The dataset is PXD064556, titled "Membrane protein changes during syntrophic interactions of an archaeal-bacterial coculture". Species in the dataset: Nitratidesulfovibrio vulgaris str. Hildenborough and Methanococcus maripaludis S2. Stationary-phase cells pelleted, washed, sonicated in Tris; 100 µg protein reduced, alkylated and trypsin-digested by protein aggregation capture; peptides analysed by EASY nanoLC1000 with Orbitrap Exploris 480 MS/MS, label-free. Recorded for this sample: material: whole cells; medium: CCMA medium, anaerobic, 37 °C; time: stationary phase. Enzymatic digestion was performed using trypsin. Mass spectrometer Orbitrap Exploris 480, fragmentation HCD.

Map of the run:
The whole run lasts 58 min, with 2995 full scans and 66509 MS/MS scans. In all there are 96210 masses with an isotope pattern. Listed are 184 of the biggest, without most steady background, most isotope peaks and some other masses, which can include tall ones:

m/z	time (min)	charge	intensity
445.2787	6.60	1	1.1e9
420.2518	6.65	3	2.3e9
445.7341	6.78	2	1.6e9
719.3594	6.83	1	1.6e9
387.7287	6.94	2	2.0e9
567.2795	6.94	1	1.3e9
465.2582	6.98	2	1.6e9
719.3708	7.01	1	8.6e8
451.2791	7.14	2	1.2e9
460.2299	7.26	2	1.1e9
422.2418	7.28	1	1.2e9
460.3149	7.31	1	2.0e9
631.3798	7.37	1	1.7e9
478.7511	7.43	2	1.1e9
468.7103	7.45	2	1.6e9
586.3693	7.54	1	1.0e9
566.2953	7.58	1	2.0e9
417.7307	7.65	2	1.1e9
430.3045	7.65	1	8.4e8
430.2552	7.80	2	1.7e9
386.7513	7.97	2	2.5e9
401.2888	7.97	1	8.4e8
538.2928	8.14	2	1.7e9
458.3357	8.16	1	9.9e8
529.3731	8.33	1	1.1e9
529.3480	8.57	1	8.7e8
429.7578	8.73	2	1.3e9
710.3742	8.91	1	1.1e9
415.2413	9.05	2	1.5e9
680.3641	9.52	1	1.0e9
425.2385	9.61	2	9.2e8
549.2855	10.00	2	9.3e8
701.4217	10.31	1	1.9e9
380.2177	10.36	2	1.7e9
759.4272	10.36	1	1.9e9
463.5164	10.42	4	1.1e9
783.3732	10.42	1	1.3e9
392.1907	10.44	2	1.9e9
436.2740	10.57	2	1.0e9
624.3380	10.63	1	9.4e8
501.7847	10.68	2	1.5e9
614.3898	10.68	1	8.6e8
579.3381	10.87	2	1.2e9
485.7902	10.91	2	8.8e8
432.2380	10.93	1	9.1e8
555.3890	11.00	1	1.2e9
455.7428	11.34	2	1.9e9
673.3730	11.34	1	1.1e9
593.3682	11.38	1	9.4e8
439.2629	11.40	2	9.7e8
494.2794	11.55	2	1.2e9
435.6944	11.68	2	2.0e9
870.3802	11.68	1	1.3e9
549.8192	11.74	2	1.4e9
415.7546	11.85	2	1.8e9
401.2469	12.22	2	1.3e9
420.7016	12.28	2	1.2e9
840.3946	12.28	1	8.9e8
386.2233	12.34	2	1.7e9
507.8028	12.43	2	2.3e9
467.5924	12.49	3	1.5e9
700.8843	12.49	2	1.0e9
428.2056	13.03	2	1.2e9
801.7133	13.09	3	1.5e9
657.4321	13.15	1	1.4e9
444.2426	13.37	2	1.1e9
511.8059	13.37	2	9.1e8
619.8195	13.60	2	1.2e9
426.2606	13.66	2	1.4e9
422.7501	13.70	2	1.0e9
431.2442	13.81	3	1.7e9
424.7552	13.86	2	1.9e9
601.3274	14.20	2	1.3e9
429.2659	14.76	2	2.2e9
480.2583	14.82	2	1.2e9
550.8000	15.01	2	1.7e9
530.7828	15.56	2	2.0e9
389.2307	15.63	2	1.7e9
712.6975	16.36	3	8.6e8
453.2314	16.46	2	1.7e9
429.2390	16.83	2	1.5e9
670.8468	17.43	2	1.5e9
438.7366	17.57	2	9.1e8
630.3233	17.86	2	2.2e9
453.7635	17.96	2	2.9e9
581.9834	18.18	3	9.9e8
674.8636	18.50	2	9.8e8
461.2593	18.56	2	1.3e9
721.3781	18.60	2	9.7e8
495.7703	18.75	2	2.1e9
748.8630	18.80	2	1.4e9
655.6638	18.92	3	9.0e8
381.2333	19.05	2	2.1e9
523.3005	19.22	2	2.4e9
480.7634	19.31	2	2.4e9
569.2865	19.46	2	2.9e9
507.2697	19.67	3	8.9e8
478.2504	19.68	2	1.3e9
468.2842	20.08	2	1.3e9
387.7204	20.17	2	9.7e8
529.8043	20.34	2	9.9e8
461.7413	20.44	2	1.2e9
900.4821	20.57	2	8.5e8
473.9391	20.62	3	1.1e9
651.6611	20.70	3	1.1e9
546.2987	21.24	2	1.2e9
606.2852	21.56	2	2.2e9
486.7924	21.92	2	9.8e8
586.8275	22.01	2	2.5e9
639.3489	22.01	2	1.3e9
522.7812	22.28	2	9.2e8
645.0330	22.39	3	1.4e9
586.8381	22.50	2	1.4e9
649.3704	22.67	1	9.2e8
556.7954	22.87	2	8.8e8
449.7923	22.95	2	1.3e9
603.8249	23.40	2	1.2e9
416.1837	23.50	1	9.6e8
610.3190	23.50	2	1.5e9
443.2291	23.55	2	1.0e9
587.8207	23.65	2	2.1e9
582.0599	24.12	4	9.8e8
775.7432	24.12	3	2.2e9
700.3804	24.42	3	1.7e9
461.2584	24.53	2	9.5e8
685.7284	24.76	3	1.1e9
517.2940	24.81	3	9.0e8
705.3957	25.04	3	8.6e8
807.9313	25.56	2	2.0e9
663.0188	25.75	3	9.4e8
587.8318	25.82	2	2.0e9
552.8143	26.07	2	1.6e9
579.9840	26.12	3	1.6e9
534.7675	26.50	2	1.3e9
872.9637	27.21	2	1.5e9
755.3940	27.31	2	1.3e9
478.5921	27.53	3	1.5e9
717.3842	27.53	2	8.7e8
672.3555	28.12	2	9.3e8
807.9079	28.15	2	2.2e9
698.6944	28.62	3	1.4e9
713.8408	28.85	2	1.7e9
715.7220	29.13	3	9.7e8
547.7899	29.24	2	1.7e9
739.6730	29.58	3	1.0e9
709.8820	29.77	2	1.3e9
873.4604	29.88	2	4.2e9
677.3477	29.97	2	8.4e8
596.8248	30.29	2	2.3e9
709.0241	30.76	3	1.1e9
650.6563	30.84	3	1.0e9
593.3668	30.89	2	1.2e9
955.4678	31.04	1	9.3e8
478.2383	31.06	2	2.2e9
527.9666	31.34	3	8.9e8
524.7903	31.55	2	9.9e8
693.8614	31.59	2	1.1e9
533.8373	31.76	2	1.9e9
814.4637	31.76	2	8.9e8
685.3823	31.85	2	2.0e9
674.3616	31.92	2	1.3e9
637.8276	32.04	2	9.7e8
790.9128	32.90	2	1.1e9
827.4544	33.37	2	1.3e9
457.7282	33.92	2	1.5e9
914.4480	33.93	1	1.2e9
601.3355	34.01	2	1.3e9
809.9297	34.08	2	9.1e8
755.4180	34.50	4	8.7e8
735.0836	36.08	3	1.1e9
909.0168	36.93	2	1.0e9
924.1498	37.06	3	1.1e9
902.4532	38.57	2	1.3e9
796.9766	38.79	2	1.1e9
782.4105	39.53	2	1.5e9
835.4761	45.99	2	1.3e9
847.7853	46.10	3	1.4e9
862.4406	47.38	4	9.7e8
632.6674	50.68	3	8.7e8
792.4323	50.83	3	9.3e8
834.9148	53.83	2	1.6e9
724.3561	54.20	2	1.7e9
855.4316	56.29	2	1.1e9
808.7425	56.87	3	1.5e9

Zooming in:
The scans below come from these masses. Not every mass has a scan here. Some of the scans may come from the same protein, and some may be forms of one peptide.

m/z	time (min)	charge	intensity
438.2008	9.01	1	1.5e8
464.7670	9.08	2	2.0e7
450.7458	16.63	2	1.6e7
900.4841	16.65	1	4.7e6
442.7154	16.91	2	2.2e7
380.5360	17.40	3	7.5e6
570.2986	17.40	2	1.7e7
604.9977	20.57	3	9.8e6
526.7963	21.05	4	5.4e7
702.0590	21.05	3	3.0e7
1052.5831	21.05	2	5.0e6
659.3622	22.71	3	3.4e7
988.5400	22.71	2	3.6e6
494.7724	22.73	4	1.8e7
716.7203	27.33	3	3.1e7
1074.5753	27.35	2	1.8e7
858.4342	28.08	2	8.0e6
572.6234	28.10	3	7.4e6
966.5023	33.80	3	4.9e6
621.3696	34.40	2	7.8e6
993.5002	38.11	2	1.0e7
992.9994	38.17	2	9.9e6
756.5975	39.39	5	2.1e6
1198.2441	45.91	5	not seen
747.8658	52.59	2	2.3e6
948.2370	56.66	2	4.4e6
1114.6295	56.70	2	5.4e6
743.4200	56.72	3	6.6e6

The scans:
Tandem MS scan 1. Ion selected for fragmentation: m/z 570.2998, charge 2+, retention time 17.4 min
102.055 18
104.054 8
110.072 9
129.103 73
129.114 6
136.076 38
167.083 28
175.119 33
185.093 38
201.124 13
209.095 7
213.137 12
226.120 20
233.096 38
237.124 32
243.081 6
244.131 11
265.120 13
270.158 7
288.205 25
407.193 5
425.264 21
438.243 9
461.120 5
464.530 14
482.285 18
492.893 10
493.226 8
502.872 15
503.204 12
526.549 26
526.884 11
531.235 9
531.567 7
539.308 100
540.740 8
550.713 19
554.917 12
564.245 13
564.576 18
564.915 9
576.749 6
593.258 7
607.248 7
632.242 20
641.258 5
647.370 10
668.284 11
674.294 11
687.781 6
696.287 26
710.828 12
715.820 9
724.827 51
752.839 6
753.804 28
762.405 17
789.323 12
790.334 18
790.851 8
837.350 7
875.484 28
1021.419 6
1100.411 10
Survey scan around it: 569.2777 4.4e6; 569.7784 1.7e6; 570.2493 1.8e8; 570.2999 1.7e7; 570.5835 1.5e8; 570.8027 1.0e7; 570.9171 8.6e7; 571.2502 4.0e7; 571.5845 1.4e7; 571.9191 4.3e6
Fragment assignments: 175.119 y1 +R, 647.370 y5, 762.405 y6 +D, 875.484 y7 +L, 438.243 y7(2+), 265.120 b2 +TY, 493.226 b4 +LD, 237.124 a2, 104.054 immonium M, 129.114 immonium R, 136.076 immonium Y
Hits: {"TYLDMNKVR": "confident"}
From: Peptidase, M16 family (DVU_1430, Q72C54, Nitratidesulfovibrio vulgaris)

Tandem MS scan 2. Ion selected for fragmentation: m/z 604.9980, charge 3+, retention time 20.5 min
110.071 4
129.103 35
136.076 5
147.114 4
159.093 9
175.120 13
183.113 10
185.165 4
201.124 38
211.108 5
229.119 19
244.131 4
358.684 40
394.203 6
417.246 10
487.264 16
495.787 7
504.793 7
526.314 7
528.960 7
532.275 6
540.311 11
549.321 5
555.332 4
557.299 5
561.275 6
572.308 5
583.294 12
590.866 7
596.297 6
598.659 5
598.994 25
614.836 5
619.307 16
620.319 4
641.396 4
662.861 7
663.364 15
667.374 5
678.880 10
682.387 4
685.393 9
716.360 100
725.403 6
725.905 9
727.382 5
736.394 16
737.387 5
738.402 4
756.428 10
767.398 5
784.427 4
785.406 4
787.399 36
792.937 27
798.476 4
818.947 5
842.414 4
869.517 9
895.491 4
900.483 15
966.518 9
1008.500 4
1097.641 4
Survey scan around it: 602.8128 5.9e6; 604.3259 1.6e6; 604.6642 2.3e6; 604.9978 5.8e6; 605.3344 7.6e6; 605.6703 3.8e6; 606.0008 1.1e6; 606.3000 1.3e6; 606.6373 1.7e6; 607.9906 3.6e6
Fragment assignments: 175.120 y1 +R, 417.246 y3 +LE, 532.275 y4 +D, 619.307 y5 +S, 716.360 y6 +P, 358.684 y6(2+), 787.399 y7 +A, 394.203 y7(2+), 900.483 y8 +L, 614.836 y11(2+) +AEK, 678.880 y12(2+) +K, 736.394 y13(2+) +D, 792.937 y14(2+) +I, 528.960 y14(3+), 229.119 b2 +EV, 785.406 b7, 549.321 b10(2+) +KLA, 727.382 y13-18(2+), 784.427 y14-17(2+), 211.108 b2-18, 767.398 b7-18, 895.491 b8-18, 504.793 b9-18(2+), 540.311 b10-18(2+), 201.124 a2, 598.994 precursor-18(3+), 244.131 int. DK
Hits: {"EVIDKAEKLAPSDLER": "confident"}
From: Peptidase, M16 family (DVU_1430, Q72C54, Nitratidesulfovibrio vulgaris)

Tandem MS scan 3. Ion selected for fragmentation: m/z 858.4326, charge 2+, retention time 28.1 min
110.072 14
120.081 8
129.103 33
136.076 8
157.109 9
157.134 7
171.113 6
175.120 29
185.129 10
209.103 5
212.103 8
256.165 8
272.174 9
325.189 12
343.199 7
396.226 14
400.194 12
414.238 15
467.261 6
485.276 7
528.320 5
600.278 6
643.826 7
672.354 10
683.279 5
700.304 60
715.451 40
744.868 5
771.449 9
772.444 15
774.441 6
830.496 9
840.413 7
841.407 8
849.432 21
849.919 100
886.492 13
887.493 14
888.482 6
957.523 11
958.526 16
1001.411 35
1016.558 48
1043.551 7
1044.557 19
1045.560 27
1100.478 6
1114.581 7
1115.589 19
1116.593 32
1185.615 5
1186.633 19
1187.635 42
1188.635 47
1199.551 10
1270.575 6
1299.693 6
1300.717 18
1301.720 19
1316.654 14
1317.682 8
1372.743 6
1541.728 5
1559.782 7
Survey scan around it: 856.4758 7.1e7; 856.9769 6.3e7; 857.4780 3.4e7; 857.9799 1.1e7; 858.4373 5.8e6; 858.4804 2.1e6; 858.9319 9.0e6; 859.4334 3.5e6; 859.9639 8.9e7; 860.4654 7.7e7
Fragment assignments: 175.120 y1 +R, 715.451 y7, 1016.558 y9 +WD, 1316.654 y12 +GQD, 400.194 b3 +RNE, 700.304 b6 +GQD, 1001.411 b8 +WD, 1100.478 b9 +V, 1199.551 b10 +V, 600.278 b10(2+), 1270.575 b11 +A, 1541.728 b14 +ASI, 157.109 y1-18, 683.279 b6-17, 849.432 precursor-18(2+), 849.919 precursor-17(2+), 343.199 int. AASI
Hits: {"RNEGQDWDVVAASIR": "confident"}
From: ParA family protein (DVU_2075, Q72AC2, Nitratidesulfovibrio vulgaris)

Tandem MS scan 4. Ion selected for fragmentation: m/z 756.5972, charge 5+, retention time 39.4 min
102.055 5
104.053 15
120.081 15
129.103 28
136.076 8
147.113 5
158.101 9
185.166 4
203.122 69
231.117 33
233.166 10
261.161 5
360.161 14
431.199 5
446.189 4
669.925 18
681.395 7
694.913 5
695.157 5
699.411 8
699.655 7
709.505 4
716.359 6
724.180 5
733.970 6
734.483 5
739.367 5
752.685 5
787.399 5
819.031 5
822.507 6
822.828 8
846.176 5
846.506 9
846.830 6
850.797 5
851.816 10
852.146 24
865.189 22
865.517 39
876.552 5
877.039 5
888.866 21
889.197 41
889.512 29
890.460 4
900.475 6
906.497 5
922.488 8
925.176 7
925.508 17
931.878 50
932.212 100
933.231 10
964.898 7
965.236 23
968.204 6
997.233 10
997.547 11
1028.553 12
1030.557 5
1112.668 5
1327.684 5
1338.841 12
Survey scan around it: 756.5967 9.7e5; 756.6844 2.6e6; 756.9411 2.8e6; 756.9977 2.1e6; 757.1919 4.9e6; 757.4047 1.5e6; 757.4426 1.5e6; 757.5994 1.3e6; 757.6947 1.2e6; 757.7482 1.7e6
Against scan 2, the neutral mass is about 1965.98 Da heavier. Shared peaks include that scan's y6, y7 and y8.
Fragment assignments: 716.359 y6, 787.399 y7 +A, 900.475 y8 +L, 851.816 y22(3+), 925.176 y24(3+) +GY, 1030.557 y27(3+) +TSQ, 446.189 b5, 102.055 immonium E, 104.053 immonium M, 120.081 immonium F, 136.076 immonium Y, 852.146 y22(3+) isotope, 925.508 y24(3+) isotope
Hits: {"SSEAAMLTSQGYPLLFNREVIDKAEKLAPSDLER": "tentative"}
From: Peptidase, M16 family (DVU_1430, Q72C54, Nitratidesulfovibrio vulgaris), if the peptide is right

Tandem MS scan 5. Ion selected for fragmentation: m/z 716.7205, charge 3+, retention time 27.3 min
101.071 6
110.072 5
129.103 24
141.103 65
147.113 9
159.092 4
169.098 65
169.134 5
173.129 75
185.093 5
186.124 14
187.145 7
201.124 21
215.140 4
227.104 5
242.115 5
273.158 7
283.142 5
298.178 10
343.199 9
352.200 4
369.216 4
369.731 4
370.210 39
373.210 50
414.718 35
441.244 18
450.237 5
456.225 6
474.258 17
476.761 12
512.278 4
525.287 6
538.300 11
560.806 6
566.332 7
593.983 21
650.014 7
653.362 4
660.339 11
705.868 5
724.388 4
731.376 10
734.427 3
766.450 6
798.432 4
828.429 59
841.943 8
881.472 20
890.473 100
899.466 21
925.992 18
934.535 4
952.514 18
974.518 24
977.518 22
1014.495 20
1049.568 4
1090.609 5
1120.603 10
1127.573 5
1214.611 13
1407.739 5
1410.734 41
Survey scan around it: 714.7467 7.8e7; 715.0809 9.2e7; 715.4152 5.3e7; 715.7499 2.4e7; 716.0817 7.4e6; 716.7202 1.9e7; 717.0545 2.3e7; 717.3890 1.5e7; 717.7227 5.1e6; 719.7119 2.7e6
Fragment assignments: 147.113 y1 +K, 373.210 y3 +PE, 474.258 y4 +T, 660.339 y5 +W, 731.376 y6 +A, 828.429 y7 +P, 414.718 y7(2+), 899.466 y8 +A, 450.237 y8(2+), 1014.495 y9 +D, 1127.573 y10 +L, 1214.611 y11 +S, 1410.734 y13 +PV, 705.868 y13(2+), 798.432 y15(2+) +GK, 841.943 y16(2+) +S, 890.473 y17(2+) +P, 925.992 y18(2+) +A, 974.518 y19(2+) +P, 650.014 y19(3+), 201.124 b2 +SL, 298.178 b3 +P, 369.216 b4 +A, 934.535 b10, 129.103 y1-18, 881.472 y17-18(2+), 173.129 a2, 141.103 int. PA-28, 169.098 int. PA, 185.093 int. PS, 186.124 int. GK, 227.104 int. PE, 242.115 int. PSG, 273.158 int. SGK, 370.210 int. PSGK, 456.225 int. PAWT, 512.278 int. PVSLD, 538.300 int. PAPSGK, 566.332 int. PSGKPV, 159.092 immonium W
Hits: {"SLPAPSGKPVSLDAPAWTPEK": "confident"}
From: Peptidase, M16 family (DVU_1430, Q72C54, Nitratidesulfovibrio vulgaris)

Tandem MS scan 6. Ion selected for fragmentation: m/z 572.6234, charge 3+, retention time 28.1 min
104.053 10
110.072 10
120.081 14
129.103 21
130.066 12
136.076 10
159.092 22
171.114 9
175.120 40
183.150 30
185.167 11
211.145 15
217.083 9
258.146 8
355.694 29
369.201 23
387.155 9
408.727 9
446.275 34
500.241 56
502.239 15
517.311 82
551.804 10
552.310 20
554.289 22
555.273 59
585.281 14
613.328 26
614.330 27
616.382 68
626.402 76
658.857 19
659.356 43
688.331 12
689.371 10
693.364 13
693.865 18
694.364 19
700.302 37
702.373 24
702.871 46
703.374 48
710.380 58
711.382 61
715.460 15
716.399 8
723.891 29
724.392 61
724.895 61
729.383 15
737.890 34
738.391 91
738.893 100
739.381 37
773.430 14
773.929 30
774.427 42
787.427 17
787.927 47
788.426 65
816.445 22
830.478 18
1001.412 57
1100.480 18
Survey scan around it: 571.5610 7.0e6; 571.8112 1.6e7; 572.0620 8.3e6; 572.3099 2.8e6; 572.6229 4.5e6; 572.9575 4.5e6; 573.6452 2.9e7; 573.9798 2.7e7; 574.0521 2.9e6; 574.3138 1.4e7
The same neutral mass as scan 3, in a different charge state and at about the same time. Shared peaks include that scan's b6, b8, b9 and y1.
Fragment assignments: 175.120 y1 +R, 446.275 y4 +ASI, 517.311 y5 +A, 616.382 y6 +V, 830.478 y8 +DV, 585.281 b5, 700.302 b6 +D, 1001.412 b8 +WD, 1100.480 b9 +V, 159.092 immonium W
Hits: {"RNEGQDWDVVAASIR": "confident"}
From: ParA family protein (DVU_2075, Q72AC2, Nitratidesulfovibrio vulgaris)
Looks chimeric with: VLSRFDRLDVDSAVPLMGHR (4+, m/z 571.56): 369.201 y3, 500.241 y4, 613.328 y5, 710.380 y6

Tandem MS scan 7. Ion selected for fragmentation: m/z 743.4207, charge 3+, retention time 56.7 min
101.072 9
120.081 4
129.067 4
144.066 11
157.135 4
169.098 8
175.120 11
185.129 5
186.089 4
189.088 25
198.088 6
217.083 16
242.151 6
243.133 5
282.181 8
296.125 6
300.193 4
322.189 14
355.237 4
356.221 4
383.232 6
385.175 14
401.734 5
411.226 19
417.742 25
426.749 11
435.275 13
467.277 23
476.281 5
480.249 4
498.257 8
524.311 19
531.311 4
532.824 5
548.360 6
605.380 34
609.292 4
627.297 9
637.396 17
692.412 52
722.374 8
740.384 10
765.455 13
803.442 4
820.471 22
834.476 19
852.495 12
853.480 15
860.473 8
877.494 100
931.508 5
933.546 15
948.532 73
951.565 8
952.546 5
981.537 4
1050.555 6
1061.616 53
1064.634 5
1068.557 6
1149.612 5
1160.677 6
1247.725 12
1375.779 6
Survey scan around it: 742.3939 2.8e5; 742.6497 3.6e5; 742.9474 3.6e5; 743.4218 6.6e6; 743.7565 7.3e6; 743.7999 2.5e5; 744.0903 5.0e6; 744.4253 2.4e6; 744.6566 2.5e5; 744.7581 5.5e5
Fragment assignments: 175.120 y1 +R, 322.189 y2 +F, 435.275 y3 +L, 548.360 y4 +L, 605.380 y5 +G, 692.412 y6 +S, 820.471 y7 +Q, 877.494 y8 +G, 948.532 y9 +A, 1061.616 y10 +L, 531.311 y10(2+), 1160.677 y11 +V, 1247.725 y12 +S, 1375.779 y13 +Q, 217.083 b2 +DT, 385.175 b4 +PA, 498.257 b5 +L, 627.297 b6 +E, 740.384 b7 +L, 853.480 b8 +L, 981.537 b9 +Q, 1068.557 b10 +S, 803.442 y7-17, 401.734 y7-18(2+), 860.473 y8-17, 931.508 y9-17, 296.125 b3-18, 480.249 b5-18, 609.292 b6-18, 722.374 b7-18, 1050.555 b10-18, 1149.612 b11-18, 189.088 a2, 129.067 int. AG, 157.135 int. AL-28, 169.098 int. PA, 185.129 int. AL, 186.089 int. GQ, 242.151 int. LQ, 282.181 int. PAL, 300.193 int. SVL, 355.237 int. LLQ, 356.221 int. LEL, 383.232 int. TPAL, 411.226 int. PALE, 524.311 int. PALEL, 637.396 int. PALELL, 101.072 immonium Q, 120.081 immonium F
Hits: {"DTPALELLQSVLAGQSGLLFR": "confident"}
From: Peptidase, M16 family (DVU_1430, Q72C54, Nitratidesulfovibrio vulgaris)

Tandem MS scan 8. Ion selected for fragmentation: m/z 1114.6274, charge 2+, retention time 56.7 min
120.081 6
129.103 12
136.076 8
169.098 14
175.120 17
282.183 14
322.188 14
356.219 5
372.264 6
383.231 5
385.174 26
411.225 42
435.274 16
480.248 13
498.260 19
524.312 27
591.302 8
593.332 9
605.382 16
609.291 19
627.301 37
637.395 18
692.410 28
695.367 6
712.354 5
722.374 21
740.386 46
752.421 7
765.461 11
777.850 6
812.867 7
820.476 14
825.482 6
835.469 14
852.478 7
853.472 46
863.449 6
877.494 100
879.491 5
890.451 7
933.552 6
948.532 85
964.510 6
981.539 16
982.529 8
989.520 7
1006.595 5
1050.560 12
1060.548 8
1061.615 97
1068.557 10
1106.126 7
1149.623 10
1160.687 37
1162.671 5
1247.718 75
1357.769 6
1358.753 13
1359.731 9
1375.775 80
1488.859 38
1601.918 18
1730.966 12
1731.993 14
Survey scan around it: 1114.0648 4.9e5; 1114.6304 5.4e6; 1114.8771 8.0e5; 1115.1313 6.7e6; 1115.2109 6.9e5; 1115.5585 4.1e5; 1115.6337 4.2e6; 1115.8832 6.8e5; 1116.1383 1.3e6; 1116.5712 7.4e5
Same neutral mass as scan 7, at another charge and at about the same time. The peaks in common include that scan's y6, y7, y8, y9, y10, y11, y12 and y13.
Fragment assignments: 175.120 y1 +R, 322.188 y2 +F, 435.274 y3 +L, 605.382 y5 +GL, 692.410 y6 +S, 820.476 y7 +Q, 877.494 y8 +G, 948.532 y9 +A, 1061.615 y10 +L, 1160.687 y11 +V, 1247.718 y12 +S, 1375.775 y13 +Q, 1488.859 y14 +L, 1006.595 y19(2+), 385.174 b4, 498.260 b5 +L, 627.301 b6 +E, 740.386 b7 +L, 853.472 b8 +L, 981.539 b9 +Q, 1068.557 b10 +S, 1357.769 y13-18, 1358.753 y13-17, 480.248 b5-18, 609.291 b6-18, 722.374 b7-18, 835.469 b8-18, 964.510 b9-17, 1050.560 b10-18, 1149.623 b11-18, 825.482 a8, 169.098 int. PA, 282.183 int. PAL, 356.219 int. LEL, 383.231 int. TPAL, 411.225 int. PALE, 524.312 int. PALEL, 637.395 int. PALELL, 120.081 immonium F
Hits: {"DTPALELLQSVLAGQSGLLFR": "confident"}
From: Peptidase, M16 family (DVU_1430, Q72C54, Nitratidesulfovibrio vulgaris)
Looks chimeric with: GVAGGNFFIMAENNMAALMAAEAAVDAISEVEK (3+, m/z 1114.54): 591.302 y5, 863.449 b9, 890.451 y8, 989.520 y9

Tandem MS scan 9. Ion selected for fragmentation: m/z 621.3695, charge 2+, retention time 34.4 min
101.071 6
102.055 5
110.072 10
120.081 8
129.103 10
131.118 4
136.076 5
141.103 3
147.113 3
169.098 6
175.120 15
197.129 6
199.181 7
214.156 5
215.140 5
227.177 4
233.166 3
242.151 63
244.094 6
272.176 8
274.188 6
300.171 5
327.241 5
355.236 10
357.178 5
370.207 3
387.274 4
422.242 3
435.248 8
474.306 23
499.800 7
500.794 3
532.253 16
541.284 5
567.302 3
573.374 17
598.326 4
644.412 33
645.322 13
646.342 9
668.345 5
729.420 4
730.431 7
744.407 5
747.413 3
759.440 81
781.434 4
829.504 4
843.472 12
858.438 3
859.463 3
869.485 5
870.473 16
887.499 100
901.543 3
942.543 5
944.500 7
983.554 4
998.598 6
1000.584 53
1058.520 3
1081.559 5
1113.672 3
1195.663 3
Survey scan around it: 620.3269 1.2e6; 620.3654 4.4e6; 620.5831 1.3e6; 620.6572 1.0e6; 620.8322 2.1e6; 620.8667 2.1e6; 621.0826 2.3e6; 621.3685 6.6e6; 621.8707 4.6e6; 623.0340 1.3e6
Fragment assignments: 175.120 y1 +R, 274.188 y2 +V, 387.274 y3 +L, 474.306 y4 +S, 573.374 y5 +V, 644.412 y6 +A, 759.440 y7 +D, 887.499 y8 +Q, 1000.584 y9 +L, 500.794 y9(2+), 1113.672 y10 +I, 242.151 b3 +GAI, 355.236 b4 +L, 598.326 b6 +QD, 869.485 y8-18, 870.473 y8-17, 435.248 y8-18(2+), 983.554 y9-17, 101.071 a2, 214.156 a3, 327.241 a4, 199.181 int. IL-28, 227.177 int. IL, 244.094 int. QD, 357.178 int. LQD
Hits: {"GAILQDAVSLVR": "confident"}
From: ParA family protein (DVU_2075, Q72AC2, Nitratidesulfovibrio vulgaris)

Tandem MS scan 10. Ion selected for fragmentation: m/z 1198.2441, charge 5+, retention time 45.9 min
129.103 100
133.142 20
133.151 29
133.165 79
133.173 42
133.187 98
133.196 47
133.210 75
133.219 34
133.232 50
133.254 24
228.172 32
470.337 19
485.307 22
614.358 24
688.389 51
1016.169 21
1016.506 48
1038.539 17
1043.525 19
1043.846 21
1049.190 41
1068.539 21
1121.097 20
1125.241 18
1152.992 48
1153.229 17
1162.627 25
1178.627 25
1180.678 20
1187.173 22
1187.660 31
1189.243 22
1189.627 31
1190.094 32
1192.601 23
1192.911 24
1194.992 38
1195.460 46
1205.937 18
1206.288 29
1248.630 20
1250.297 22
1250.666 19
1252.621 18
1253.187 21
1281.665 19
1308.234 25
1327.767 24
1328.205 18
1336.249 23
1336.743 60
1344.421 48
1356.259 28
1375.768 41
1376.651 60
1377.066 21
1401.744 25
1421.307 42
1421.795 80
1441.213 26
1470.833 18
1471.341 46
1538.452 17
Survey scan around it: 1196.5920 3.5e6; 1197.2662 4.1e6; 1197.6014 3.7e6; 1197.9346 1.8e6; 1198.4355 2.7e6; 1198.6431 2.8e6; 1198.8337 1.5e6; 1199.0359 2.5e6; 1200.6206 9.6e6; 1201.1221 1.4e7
Fragment assignments: none made
Hits: no reliable match

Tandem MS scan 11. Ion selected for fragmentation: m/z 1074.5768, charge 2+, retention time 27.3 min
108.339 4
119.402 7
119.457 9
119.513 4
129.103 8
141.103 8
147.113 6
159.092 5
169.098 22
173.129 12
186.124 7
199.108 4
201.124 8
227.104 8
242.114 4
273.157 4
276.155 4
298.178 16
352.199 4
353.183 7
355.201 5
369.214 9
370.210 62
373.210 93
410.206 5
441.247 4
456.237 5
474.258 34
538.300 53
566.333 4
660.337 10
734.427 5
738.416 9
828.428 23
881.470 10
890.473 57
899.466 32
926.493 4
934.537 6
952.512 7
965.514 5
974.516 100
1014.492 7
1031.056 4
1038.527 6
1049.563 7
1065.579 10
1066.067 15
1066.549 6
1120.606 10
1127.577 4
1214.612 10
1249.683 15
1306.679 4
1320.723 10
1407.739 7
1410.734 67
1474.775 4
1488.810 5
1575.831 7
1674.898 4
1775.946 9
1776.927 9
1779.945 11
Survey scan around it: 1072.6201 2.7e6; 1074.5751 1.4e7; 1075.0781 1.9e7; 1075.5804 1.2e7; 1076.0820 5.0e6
Same neutral mass as scan 5, in a different charge state and at about the same time. Shared peaks include that scan's y7, y8, y9, y10, y11, y13, y17(2+) and y19(2+).
Fragment assignments: 147.113 y1 +K, 276.155 y2 +E, 373.210 y3 +P, 474.258 y4 +T, 660.337 y5 +W, 828.428 y7 +PA, 899.466 y8 +A, 1014.492 y9 +D, 1127.577 y10 +L, 1214.612 y11 +S, 1410.734 y13 +PV, 1779.945 y17, 890.473 y17(2+), 974.516 y19(2+) +PA, 1031.056 y20(2+) +L, 201.124 b2 +SL, 298.178 b3 +P, 369.214 b4 +A, 738.416 b8, 934.537 b10 +PV, 1249.683 b13 +SLD, 1320.723 b14 +A, 1488.810 b16 +PA, 1674.898 b17 +W, 1775.946 b18 +T, 129.103 y1-18, 355.201 y3-18, 881.470 y17-18(2+), 965.514 y19-18(2+), 173.129 a2, 1065.579 precursor-18(2+), 1066.067 precursor-17(2+), 141.103 int. PA-28, 169.098 int. PA, 186.124 int. GK, 199.108 int. TP, 227.104 int. PE, 242.114 int. PSG, 273.157 int. SGK, 353.183 int. PAPS, 370.210 int. PSGK, 410.206 int. PAPSG, 538.300 int. PAPSGK, 566.333 int. PSGKPV, 159.092 immonium W
Hits: {"SLPAPSGKPVSLDAPAWTPEK": "confident"}
From: Peptidase, M16 family (DVU_1430, Q72C54, Nitratidesulfovibrio vulgaris)

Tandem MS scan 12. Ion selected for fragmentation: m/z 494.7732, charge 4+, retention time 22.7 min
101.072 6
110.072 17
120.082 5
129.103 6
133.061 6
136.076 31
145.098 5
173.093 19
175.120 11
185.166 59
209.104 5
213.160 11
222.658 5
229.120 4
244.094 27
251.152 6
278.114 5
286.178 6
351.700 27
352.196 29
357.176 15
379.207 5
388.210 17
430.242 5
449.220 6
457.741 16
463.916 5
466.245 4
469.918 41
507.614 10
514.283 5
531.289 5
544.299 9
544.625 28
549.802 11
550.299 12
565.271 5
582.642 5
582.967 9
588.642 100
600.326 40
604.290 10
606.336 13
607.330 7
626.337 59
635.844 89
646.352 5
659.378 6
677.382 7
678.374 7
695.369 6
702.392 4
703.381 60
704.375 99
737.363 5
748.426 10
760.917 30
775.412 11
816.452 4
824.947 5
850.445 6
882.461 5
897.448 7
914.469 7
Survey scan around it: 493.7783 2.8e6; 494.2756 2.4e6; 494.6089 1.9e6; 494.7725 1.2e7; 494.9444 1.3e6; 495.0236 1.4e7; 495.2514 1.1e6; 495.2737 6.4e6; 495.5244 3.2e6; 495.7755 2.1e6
Fragment assignments: 175.120 y1 +R, 222.658 y3(2+) +LR, 702.392 y5 +EE, 351.700 y5(2+), 914.469 y7 +PD, 457.741 y7(2+), 514.283 y8(2+) +L, 549.802 y9(2+) +A, 600.326 y10(2+) +T, 635.844 y11(2+) +A, 704.375 y12(2+) +H, 469.918 y12(3+), 760.917 y13(2+) +L, 507.614 y13(3+), 824.947 y14(2+) +Q, 550.299 y14(3+), 882.461 y15(2+) +D, 588.642 y15(3+), 626.337 y16(3+) +I, 213.160 b2 +VI, 897.448 y7-17, 695.369 y12-18(2+), 185.166 a2, 145.098 int. AT-28, 173.093 int. AT, 209.104 int. HA, 229.120 int. ID, 244.094 int. DQ, 251.152 int. LH, 286.178 int. TAL, 357.176 int. IDQ, 101.072 immonium Q, 110.072 immonium H
Hits: {"VIDQLHATALPDEELRR": "confident"}
From: Peptidase, M16 family (DVU_1430, Q72C54, Nitratidesulfovibrio vulgaris)

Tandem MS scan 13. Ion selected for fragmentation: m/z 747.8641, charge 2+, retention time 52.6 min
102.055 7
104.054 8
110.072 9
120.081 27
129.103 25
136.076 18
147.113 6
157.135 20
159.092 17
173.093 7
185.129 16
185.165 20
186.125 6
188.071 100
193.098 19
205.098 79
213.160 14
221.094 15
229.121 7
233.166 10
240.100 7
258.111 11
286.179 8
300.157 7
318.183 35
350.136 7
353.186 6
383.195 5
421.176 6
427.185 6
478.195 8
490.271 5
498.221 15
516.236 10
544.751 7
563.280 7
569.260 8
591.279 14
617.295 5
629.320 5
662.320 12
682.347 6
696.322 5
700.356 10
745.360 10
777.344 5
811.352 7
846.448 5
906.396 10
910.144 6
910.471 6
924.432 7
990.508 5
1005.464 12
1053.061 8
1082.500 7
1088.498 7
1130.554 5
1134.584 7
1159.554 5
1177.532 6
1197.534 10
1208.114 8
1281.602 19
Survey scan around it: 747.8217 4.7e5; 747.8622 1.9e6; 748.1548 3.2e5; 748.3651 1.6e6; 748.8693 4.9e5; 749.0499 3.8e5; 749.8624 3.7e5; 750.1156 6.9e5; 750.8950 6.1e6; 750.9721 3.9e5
Fragment assignments: 205.098 y1 +W, 318.183 y2 +L, 490.271 y4 +TA, 221.094 b2 +GY, 350.136 b3 +E, 478.195 b4 +Q, 591.279 b5 +L, 662.320 b6 +A, 777.344 b7 +D, 906.396 b8 +E, 1005.464 b9 +V, 1177.532 b11 +TA, 1088.498 b10-18, 193.098 a2, 286.179 int. TAL, 300.157 int. LAD, 421.176 int. YEQ, 102.055 immonium E, 136.076 immonium Y, 159.092 immonium W
Hits: {"GYEQLADEVTALW": "confident"}
From: ParA family protein (DVU_2075, Q72AC2, Nitratidesulfovibrio vulgaris)

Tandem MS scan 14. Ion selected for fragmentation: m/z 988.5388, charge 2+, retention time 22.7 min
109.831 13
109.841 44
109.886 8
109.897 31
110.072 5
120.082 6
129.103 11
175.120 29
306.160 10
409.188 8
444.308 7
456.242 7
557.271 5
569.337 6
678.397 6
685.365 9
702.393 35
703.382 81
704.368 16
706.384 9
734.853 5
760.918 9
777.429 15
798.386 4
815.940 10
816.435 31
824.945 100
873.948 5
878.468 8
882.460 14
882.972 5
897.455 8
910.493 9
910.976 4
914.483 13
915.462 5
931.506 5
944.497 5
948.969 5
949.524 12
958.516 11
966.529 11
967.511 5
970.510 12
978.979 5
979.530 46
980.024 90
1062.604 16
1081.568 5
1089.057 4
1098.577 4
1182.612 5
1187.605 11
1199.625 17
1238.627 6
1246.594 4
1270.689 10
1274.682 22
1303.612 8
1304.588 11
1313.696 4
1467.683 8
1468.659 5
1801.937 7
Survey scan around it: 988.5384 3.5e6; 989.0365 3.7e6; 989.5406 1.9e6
Same neutral mass as scan 12, in a different charge state and at about the same time. Recurring here: scan 12's y1, y5, y7, y12(2+), y13(2+), y14(2+) and y15(2+).
Fragment assignments: 175.120 y1 +R, 444.308 y3 +LR, 702.393 y5 +EE, 914.483 y7 +PD, 1098.577 y9 +AL, 1199.625 y10 +T, 1270.689 y11 +A, 704.368 y12(2+) +H, 760.918 y13(2+) +L, 824.945 y14(2+) +Q, 882.460 y15(2+) +D, 456.242 b4, 569.337 b5 +L, 706.384 b6 +H, 777.429 b7 +A, 878.468 b8 +T, 949.524 b9 +A, 1062.604 b10 +L, 1274.682 b12 +PD, 1801.937 b16, 685.365 y5-17, 897.455 y7-17, 1081.568 y9-17, 1182.612 y10-17, 815.940 y14-18(2+), 816.435 y14-17(2+), 873.948 y15-17(2+), 931.506 b9-18, 678.397 a6, 979.530 precursor-18(2+), 980.024 precursor-17(2+), 110.072 immonium H
Hits: {"VIDQLHATALPDEELRR": "confident"}
From: Peptidase, M16 family (DVU_1430, Q72C54, Nitratidesulfovibrio vulgaris)

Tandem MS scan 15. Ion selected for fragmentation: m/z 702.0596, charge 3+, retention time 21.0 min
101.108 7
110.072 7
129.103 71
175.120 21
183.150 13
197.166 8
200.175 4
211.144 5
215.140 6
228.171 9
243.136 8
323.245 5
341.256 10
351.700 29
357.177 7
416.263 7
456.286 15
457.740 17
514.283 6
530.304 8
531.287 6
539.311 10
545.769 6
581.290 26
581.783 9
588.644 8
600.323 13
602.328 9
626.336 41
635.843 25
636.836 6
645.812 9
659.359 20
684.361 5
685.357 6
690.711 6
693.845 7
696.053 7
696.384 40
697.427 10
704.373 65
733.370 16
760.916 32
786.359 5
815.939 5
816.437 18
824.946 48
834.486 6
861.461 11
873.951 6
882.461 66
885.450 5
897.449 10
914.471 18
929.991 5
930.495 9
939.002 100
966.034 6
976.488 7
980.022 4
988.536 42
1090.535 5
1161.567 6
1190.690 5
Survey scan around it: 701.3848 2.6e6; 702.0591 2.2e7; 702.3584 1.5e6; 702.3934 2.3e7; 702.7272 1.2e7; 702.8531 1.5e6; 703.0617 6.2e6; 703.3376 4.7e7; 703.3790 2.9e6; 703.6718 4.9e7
Relative to scan 12, this peptide measures about 128.09 Da heavier. Shared peaks include that scan's y10(2+), y11(2+), y12(2+), y13(2+), y14(2+), y15(2+), y15(3+) and y16(3+). Moved by the same mass: scan 12's b2 to 341.256 (b3 here).
Fragment assignments: 175.120 y1 +R, 351.700 y5(2+), 914.471 y7 +PD, 457.740 y7(2+), 514.283 y8(2+) +L, 600.323 y10(2+) +TA, 635.843 y11(2+) +A, 704.373 y12(2+) +H, 760.916 y13(2+) +L, 824.946 y14(2+) +Q, 882.461 y15(2+) +D, 588.644 y15(3+), 939.002 y16(2+) +I, 626.336 y16(3+), 988.536 y17(2+) +V, 659.359 y17(3+), 228.171 b2 +KV, 341.256 b3 +I, 456.286 b4 +D, 697.427 b6 +QL, 834.486 b7 +H, 539.311 b10(2+) +ATA, 1190.690 b11 +L, 897.449 y7-17, 815.939 y14-18(2+), 816.437 y14-17(2+), 873.951 y15-17(2+), 929.991 y16-18(2+), 930.495 y16-17(2+), 980.022 y17-17(2+), 211.144 b2-17, 323.245 b3-18, 530.304 b10-18(2+), 101.108 a1, 200.175 a2, 696.053 precursor-18(3+), 696.384 precursor-17(3+), 215.140 int. EL-28, 243.136 int. EL, 357.177 int. IDQ, 110.072 immonium H
Hits: {"KVIDQLHATALPDEELRR": "confident"}
From: Peptidase, M16 family (DVU_1430, Q72C54, Nitratidesulfovibrio vulgaris)

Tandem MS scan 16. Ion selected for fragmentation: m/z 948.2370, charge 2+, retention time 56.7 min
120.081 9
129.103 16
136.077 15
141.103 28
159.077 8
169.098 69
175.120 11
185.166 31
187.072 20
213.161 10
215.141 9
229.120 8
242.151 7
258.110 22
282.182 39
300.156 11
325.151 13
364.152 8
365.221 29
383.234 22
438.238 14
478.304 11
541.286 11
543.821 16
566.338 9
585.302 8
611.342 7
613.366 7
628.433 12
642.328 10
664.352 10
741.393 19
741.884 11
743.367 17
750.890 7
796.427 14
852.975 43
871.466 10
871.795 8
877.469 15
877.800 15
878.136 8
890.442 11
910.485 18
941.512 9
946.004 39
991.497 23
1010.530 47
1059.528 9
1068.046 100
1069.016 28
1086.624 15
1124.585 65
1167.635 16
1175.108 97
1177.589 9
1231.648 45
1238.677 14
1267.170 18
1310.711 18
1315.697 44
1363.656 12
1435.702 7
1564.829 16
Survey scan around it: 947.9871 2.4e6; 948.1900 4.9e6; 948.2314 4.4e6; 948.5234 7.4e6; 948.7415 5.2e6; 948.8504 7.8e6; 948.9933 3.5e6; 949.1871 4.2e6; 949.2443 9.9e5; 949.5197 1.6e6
Fragment assignments: none made
Hits: unassigned

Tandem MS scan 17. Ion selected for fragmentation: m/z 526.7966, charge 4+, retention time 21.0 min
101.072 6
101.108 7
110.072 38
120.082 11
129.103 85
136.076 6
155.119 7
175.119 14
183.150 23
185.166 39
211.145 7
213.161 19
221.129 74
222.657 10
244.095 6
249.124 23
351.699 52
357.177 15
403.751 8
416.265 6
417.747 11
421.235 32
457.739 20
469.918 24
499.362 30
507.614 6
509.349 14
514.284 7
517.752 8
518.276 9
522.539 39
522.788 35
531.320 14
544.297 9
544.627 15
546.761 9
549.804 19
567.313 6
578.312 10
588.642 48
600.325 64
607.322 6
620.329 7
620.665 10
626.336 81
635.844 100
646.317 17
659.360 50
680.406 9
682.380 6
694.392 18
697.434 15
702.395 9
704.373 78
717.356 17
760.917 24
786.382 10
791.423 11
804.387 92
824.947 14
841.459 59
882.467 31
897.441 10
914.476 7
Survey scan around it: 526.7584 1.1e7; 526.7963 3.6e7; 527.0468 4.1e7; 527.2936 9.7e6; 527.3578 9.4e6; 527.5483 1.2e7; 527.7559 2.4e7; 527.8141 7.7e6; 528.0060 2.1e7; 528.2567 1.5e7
The same neutral mass as scan 15, in a different charge state and at about the same time. The peaks in common include that scan's y11(2+), y12(2+), y13(2+), y14(2+), y15(2+), y15(3+), y16(3+) and y17(3+).
Fragment assignments: 175.119 y1 +R, 222.657 y3(2+) +LR, 702.395 y5 +EE, 351.699 y5(2+), 914.476 y7 +PD, 457.739 y7(2+), 514.284 y8(2+) +L, 549.804 y9(2+) +A, 600.325 y10(2+) +T, 635.844 y11(2+) +A, 704.373 y12(2+) +H, 469.918 y12(3+), 760.917 y13(2+) +L, 507.614 y13(3+), 824.947 y14(2+) +Q, 882.467 y15(2+) +D, 588.642 y15(3+), 626.336 y16(3+) +I, 659.360 y17(3+) +V, 697.434 b6, 417.747 b7(2+) +H, 897.441 y7-17, 211.145 b2-17, 567.313 b5-17, 680.406 b6-17, 101.108 a1, 522.539 precursor-17(4+), 185.166 int. VI-28, 213.161 int. VI, 244.095 int. DQ, 357.177 int. IDQ, 101.072 immonium Q, 110.072 immonium H, 522.788 precursor-17(4+) isotope
Hits: {"KVIDQLHATALPDEELRR": "confident"}
From: Peptidase, M16 family (DVU_1430, Q72C54, Nitratidesulfovibrio vulgaris)
Looks chimeric with: TFSADDLAGR (2+, m/z 526.76): 249.124 b2, 416.265 y4, 646.317 y6, 717.356 y7, 804.387 y8

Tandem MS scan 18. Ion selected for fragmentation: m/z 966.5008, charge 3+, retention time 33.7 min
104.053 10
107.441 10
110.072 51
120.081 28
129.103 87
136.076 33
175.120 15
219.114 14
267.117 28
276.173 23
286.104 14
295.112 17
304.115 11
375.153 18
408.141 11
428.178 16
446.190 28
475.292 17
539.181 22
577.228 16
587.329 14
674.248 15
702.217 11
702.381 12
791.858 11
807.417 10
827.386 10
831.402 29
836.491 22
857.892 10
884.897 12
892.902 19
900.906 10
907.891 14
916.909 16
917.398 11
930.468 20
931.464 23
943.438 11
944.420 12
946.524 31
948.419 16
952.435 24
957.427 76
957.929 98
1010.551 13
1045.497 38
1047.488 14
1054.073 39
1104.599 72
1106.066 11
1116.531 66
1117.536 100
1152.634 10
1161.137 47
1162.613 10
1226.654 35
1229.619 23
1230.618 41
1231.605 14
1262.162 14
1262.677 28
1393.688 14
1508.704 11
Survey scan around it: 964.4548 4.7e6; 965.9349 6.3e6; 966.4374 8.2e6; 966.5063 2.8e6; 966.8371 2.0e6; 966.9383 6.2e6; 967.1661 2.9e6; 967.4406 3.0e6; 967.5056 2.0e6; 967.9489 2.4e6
Fragment assignments: 475.292 y4, 836.491 y14(2+), 946.524 y16(2+) +GY, 1010.551 y17(2+) +Q, 1054.073 y18(2+) +S, 1104.599 y19(2+) +T, 1161.137 y20(2+) +L, 1226.654 y21(2+) +M, 1262.162 y22(2+) +A, 304.115 b3 +SSE, 375.153 b4 +A, 446.190 b5 +A, 577.228 b6 +M, 129.103 y1-18, 1152.634 y20-17(2+), 286.104 b3-18, 428.178 b5-18, 104.053 immonium M, 120.081 immonium F, 136.076 immonium Y
Hits: {"SSEAAMLTSQGYPLLFNREVIDKAEK": "fairly confident"}
From: Peptidase, M16 family (DVU_1430, Q72C54, Nitratidesulfovibrio vulgaris)
Looks chimeric with: YMEDYIADVEDNGQLR (2+, m/z 965.93): 175.120 y1, 295.112 b2, 539.181 b4, 587.329 y5, 831.402 y7, 930.468 y8, 1045.497 y9, 1116.531 y10, 1229.619 y11

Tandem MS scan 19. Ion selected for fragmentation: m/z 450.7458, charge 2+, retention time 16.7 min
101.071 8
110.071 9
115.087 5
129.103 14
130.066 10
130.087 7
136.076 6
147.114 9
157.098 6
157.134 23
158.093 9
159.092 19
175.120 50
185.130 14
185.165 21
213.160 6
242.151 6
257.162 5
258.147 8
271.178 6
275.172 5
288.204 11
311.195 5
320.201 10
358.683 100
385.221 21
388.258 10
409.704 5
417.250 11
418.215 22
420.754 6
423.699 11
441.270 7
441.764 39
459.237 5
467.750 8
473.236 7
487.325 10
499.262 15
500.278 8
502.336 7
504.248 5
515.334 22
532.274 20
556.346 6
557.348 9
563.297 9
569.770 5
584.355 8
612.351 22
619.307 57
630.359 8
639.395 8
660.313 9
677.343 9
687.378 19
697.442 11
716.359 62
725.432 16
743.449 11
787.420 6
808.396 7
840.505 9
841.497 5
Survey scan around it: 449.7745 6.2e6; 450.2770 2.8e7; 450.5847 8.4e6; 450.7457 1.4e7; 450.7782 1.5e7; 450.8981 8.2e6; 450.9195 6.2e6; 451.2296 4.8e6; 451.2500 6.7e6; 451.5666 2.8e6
Compared with scan 2, this peptide measures about 912.50 Da lighter. The peaks in common include that scan's y1, y3, y4, y5, y6 and y6(2+).
Fragment assignments: 175.120 y1 +R, 417.250 y3 +LE, 532.274 y4 +D, 619.307 y5 +S, 716.359 y6 +P, 358.683 y6(2+), 185.130 b2 +LA, 158.093 y1-17, 157.134 a2
Hits: {"LAPSDLER": "confident"}
From: Peptidase, M16 family (DVU_1430, Q72C54, Nitratidesulfovibrio vulgaris)
Looks chimeric with: RKYDNWVLQK (3+, m/z 450.58): 147.114 y1, 275.172 y2, 388.258 y3, 487.325 y4, 563.297 b4, 677.343 b5

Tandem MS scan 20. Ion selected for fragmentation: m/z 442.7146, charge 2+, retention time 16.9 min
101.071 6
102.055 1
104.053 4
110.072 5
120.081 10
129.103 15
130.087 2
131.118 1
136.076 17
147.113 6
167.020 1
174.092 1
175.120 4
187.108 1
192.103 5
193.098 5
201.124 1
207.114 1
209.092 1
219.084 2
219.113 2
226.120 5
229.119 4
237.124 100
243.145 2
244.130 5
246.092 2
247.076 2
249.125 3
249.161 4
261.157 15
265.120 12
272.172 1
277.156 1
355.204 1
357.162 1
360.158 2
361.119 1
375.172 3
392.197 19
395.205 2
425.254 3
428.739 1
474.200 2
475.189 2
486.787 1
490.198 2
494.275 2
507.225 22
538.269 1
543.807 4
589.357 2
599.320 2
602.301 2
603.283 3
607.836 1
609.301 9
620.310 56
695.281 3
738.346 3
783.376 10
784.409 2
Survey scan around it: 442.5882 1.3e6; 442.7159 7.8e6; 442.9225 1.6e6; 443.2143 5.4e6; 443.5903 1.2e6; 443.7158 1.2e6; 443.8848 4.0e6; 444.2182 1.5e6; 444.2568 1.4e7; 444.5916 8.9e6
Compared with scan 1, the neutral mass is about 255.17 Da lighter. The peaks in common include scan 1's b2. Shifted by that mass: that scan's y5 to 392.197 (y3 here), y6 to 507.225 (y4 here), y7 to 620.310 (y5 here).
Fragment assignments: 147.113 y1 +K, 261.157 y2 +N, 392.197 y3 +M, 507.225 y4 +D, 620.310 y5 +L, 783.376 y6 +Y, 265.120 b2 +TY, 129.103 y1-18, 130.087 y1-17, 243.145 y2-18, 244.130 y2-17, 375.172 y3-17, 490.198 y4-17, 602.301 y5-18, 603.283 y5-17, 237.124 a2, 201.124 int. LD-28, 229.119 int. LD, 246.092 int. MN, 247.076 int. DM, 249.161 int. YL-28, 277.156 int. YL, 360.158 int. LDM, 361.119 int. DMN, 474.200 int. LDMN, 104.053 immonium M, 136.076 immonium Y
Hits: {"TYLDMNK": "confident"}
From: Peptidase, M16 family (DVU_1430, Q72C54, Nitratidesulfovibrio vulgaris)

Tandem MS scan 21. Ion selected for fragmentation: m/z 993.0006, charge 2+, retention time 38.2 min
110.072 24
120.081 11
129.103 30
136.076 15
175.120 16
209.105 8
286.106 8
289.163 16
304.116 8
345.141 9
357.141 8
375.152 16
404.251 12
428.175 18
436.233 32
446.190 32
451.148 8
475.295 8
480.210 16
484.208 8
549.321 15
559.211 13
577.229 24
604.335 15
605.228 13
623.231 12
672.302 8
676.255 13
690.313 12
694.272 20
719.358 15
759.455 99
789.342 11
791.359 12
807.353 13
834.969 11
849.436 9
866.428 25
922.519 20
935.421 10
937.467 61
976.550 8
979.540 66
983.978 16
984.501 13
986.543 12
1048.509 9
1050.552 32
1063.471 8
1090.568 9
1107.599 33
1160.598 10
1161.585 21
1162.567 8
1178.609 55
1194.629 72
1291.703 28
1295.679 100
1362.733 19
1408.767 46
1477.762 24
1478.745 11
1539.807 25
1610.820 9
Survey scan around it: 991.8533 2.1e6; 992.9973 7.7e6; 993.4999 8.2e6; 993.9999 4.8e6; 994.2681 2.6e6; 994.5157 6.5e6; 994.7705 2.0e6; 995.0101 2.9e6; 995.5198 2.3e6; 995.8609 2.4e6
Against scan 18, this peptide measures about 912.49 Da lighter. Recurring here: that scan's b3, b4, b5 and b6.
Fragment assignments: 175.120 y1 +R, 289.163 y2 +N, 436.233 y3 +F, 549.321 y4 +L, 759.455 y6 +PL, 922.519 y7 +Y, 979.540 y8 +G, 1107.599 y9 +Q, 1194.629 y10 +S, 1295.679 y11 +T, 1408.767 y12 +L, 1539.807 y13 +M, 304.116 b3 +SSE, 375.152 b4 +A, 446.190 b5 +A, 577.229 b6 +M, 690.313 b7 +L, 791.359 b8 +T, 1063.471 b11 +SQG, 1090.568 y9-17, 286.106 b3-18, 357.141 b4-18, 428.175 b5-18, 672.302 b7-18, 120.081 immonium F, 136.076 immonium Y
Hits: {"SSEAAMLTSQGYPLLFNR": "confident"}
From: Peptidase, M16 family (DVU_1430, Q72C54, Nitratidesulfovibrio vulgaris)

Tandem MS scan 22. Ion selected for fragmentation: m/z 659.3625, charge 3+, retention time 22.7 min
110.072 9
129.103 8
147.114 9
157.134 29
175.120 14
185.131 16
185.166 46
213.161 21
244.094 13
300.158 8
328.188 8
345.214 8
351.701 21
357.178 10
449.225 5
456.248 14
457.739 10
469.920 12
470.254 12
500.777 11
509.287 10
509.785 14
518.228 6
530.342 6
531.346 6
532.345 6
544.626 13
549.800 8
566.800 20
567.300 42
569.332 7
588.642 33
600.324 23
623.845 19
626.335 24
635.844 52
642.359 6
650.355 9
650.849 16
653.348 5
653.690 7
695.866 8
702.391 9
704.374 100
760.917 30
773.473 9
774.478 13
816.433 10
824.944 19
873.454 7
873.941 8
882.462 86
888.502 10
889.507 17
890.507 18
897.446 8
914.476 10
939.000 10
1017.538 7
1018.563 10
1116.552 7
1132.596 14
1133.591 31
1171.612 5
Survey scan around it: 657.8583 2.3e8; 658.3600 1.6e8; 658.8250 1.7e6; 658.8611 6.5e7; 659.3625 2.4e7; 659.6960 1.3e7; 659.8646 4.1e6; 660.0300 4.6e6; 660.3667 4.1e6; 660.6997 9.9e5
Same neutral mass as scan 12, in a different charge state and at about the same time. The peaks in common include scan 12's y10(2+), y11(2+), y12(2+), y13(2+), y14(2+), y15(2+), y15(3+) and y16(3+).
Fragment assignments: 175.120 y1 +R, 702.391 y5, 351.701 y5(2+), 914.476 y7 +PD, 457.739 y7(2+), 549.800 y9(2+) +AL, 600.324 y10(2+) +T, 635.844 y11(2+) +A, 704.374 y12(2+) +H, 760.917 y13(2+) +L, 824.944 y14(2+) +Q, 882.462 y15(2+) +D, 588.642 y15(3+), 939.000 y16(2+) +I, 626.335 y16(3+), 213.161 b2 +VI, 328.188 b3 +D, 456.248 b4 +Q, 569.332 b5 +L, 897.446 y7-17, 449.225 y7-17(2+), 695.866 y12-17(2+), 816.433 y14-17(2+), 873.454 y15-18(2+), 873.941 y15-17(2+), 185.166 a2, 653.690 precursor-17(3+), 157.134 int. AL-28, 185.131 int. AL, 244.094 int. DQ, 357.178 int. IDQ, 110.072 immonium H
Hits: {"VIDQLHATALPDEELRR": "confident"}
From: Peptidase, M16 family (DVU_1430, Q72C54, Nitratidesulfovibrio vulgaris)

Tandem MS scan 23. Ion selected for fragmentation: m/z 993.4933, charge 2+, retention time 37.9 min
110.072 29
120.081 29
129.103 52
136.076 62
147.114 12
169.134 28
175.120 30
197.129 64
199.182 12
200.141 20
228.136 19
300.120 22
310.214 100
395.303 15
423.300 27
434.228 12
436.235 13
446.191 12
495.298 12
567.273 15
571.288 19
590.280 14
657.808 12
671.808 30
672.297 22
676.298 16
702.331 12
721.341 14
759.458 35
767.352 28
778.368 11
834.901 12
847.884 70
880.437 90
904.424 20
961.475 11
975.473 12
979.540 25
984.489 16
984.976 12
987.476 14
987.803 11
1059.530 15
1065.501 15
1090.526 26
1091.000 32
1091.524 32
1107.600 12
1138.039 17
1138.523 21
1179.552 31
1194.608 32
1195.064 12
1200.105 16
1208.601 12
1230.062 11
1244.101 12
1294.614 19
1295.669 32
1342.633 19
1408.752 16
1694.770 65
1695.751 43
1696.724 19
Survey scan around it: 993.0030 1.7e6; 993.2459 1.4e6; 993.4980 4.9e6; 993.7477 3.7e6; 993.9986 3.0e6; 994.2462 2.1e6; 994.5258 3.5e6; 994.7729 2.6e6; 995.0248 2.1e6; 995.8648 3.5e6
Fragment assignments: 175.120 y1 +R, 436.235 y3 +FN, 759.458 y6 +PLL, 979.540 y8 +GY, 1107.600 y9 +Q, 1194.608 y10 +S, 1295.669 y11 +T, 1408.752 y12 +L, 446.191 b5, 672.297 b7-18, 984.489 precursor-17(2+), 120.081 immonium F, 136.076 immonium Y
Hits: {"SSEAAMLTSQGYPLLFNR picked at isotope +1": "confident"}
From: Peptidase, M16 family (DVU_1430, Q72C54, Nitratidesulfovibrio vulgaris)

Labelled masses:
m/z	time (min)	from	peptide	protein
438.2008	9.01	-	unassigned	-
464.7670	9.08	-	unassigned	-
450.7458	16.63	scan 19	LAPSDLER	Peptidase, M16 family (Q72C54)
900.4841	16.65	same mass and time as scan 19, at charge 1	LAPSDLER	Peptidase, M16 family (Q72C54)
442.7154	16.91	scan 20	TYLDMNK	Peptidase, M16 family (Q72C54)
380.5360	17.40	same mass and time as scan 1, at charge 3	TYLDMNKVR	Peptidase, M16 family (Q72C54)
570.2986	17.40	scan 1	TYLDMNKVR	Peptidase, M16 family (Q72C54)
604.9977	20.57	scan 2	EVIDKAEKLAPSDLER	Peptidase, M16 family (Q72C54)
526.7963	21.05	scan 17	KVIDQLHATALPDEELRR	Peptidase, M16 family (Q72C54)
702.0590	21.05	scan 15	KVIDQLHATALPDEELRR	Peptidase, M16 family (Q72C54)
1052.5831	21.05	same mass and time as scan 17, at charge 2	KVIDQLHATALPDEELRR	Peptidase, M16 family (Q72C54)
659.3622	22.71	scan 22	VIDQLHATALPDEELRR	Peptidase, M16 family (Q72C54)
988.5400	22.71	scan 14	VIDQLHATALPDEELRR	Peptidase, M16 family (Q72C54)
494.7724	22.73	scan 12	VIDQLHATALPDEELRR	Peptidase, M16 family (Q72C54)
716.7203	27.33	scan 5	SLPAPSGKPVSLDAPAWTPEK	Peptidase, M16 family (Q72C54)
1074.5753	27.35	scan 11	SLPAPSGKPVSLDAPAWTPEK	Peptidase, M16 family (Q72C54)
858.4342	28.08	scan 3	RNEGQDWDVVAASIR	ParA family protein (Q72AC2)
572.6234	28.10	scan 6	RNEGQDWDVVAASIR	ParA family protein (Q72AC2)
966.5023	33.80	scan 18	SSEAAMLTSQGYPLLFNREVIDKAEK	Peptidase, M16 family (Q72C54)
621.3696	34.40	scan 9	GAILQDAVSLVR	ParA family protein (Q72AC2)
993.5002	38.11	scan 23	SSEAAMLTSQGYPLLFNR picked at isotope +1	Peptidase, M16 family (Q72C54)
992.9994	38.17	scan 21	SSEAAMLTSQGYPLLFNR	Peptidase, M16 family (Q72C54)
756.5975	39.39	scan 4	SSEAAMLTSQGYPLLFNREVIDKAEKLAPSDLER (uncertain)	Peptidase, M16 family (Q72C54), if the peptide is right
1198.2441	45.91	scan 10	unassigned	-
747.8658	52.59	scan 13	GYEQLADEVTALW	ParA family protein (Q72AC2)
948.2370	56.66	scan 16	unassigned	-
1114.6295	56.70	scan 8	DTPALELLQSVLAGQSGLLFR	Peptidase, M16 family (Q72C54)
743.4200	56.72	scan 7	DTPALELLQSVLAGQSGLLFR	Peptidase, M16 family (Q72C54)

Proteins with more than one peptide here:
- Scans 1, 2, 5, 7, 8, 11, 12, 14, 15, 17, 18, 19, 20, 21, 22 and 23: 10 peptides of Peptidase, M16 family (DVU_1430, Q72C54, Nitratidesulfovibrio vulgaris). These scans cover residues 668-688, 715-735, 780-797, 817-850 and 854-862 of its 868 residues. Scan 4 may belong here too.
- Scans 3, 6, 9 and 13: 3 peptides of ParA family protein (DVU_2075, Q72AC2, Nitratidesulfovibrio vulgaris). These scans cover residues 82-96, 111-122 and 246-258 of its 258 residues.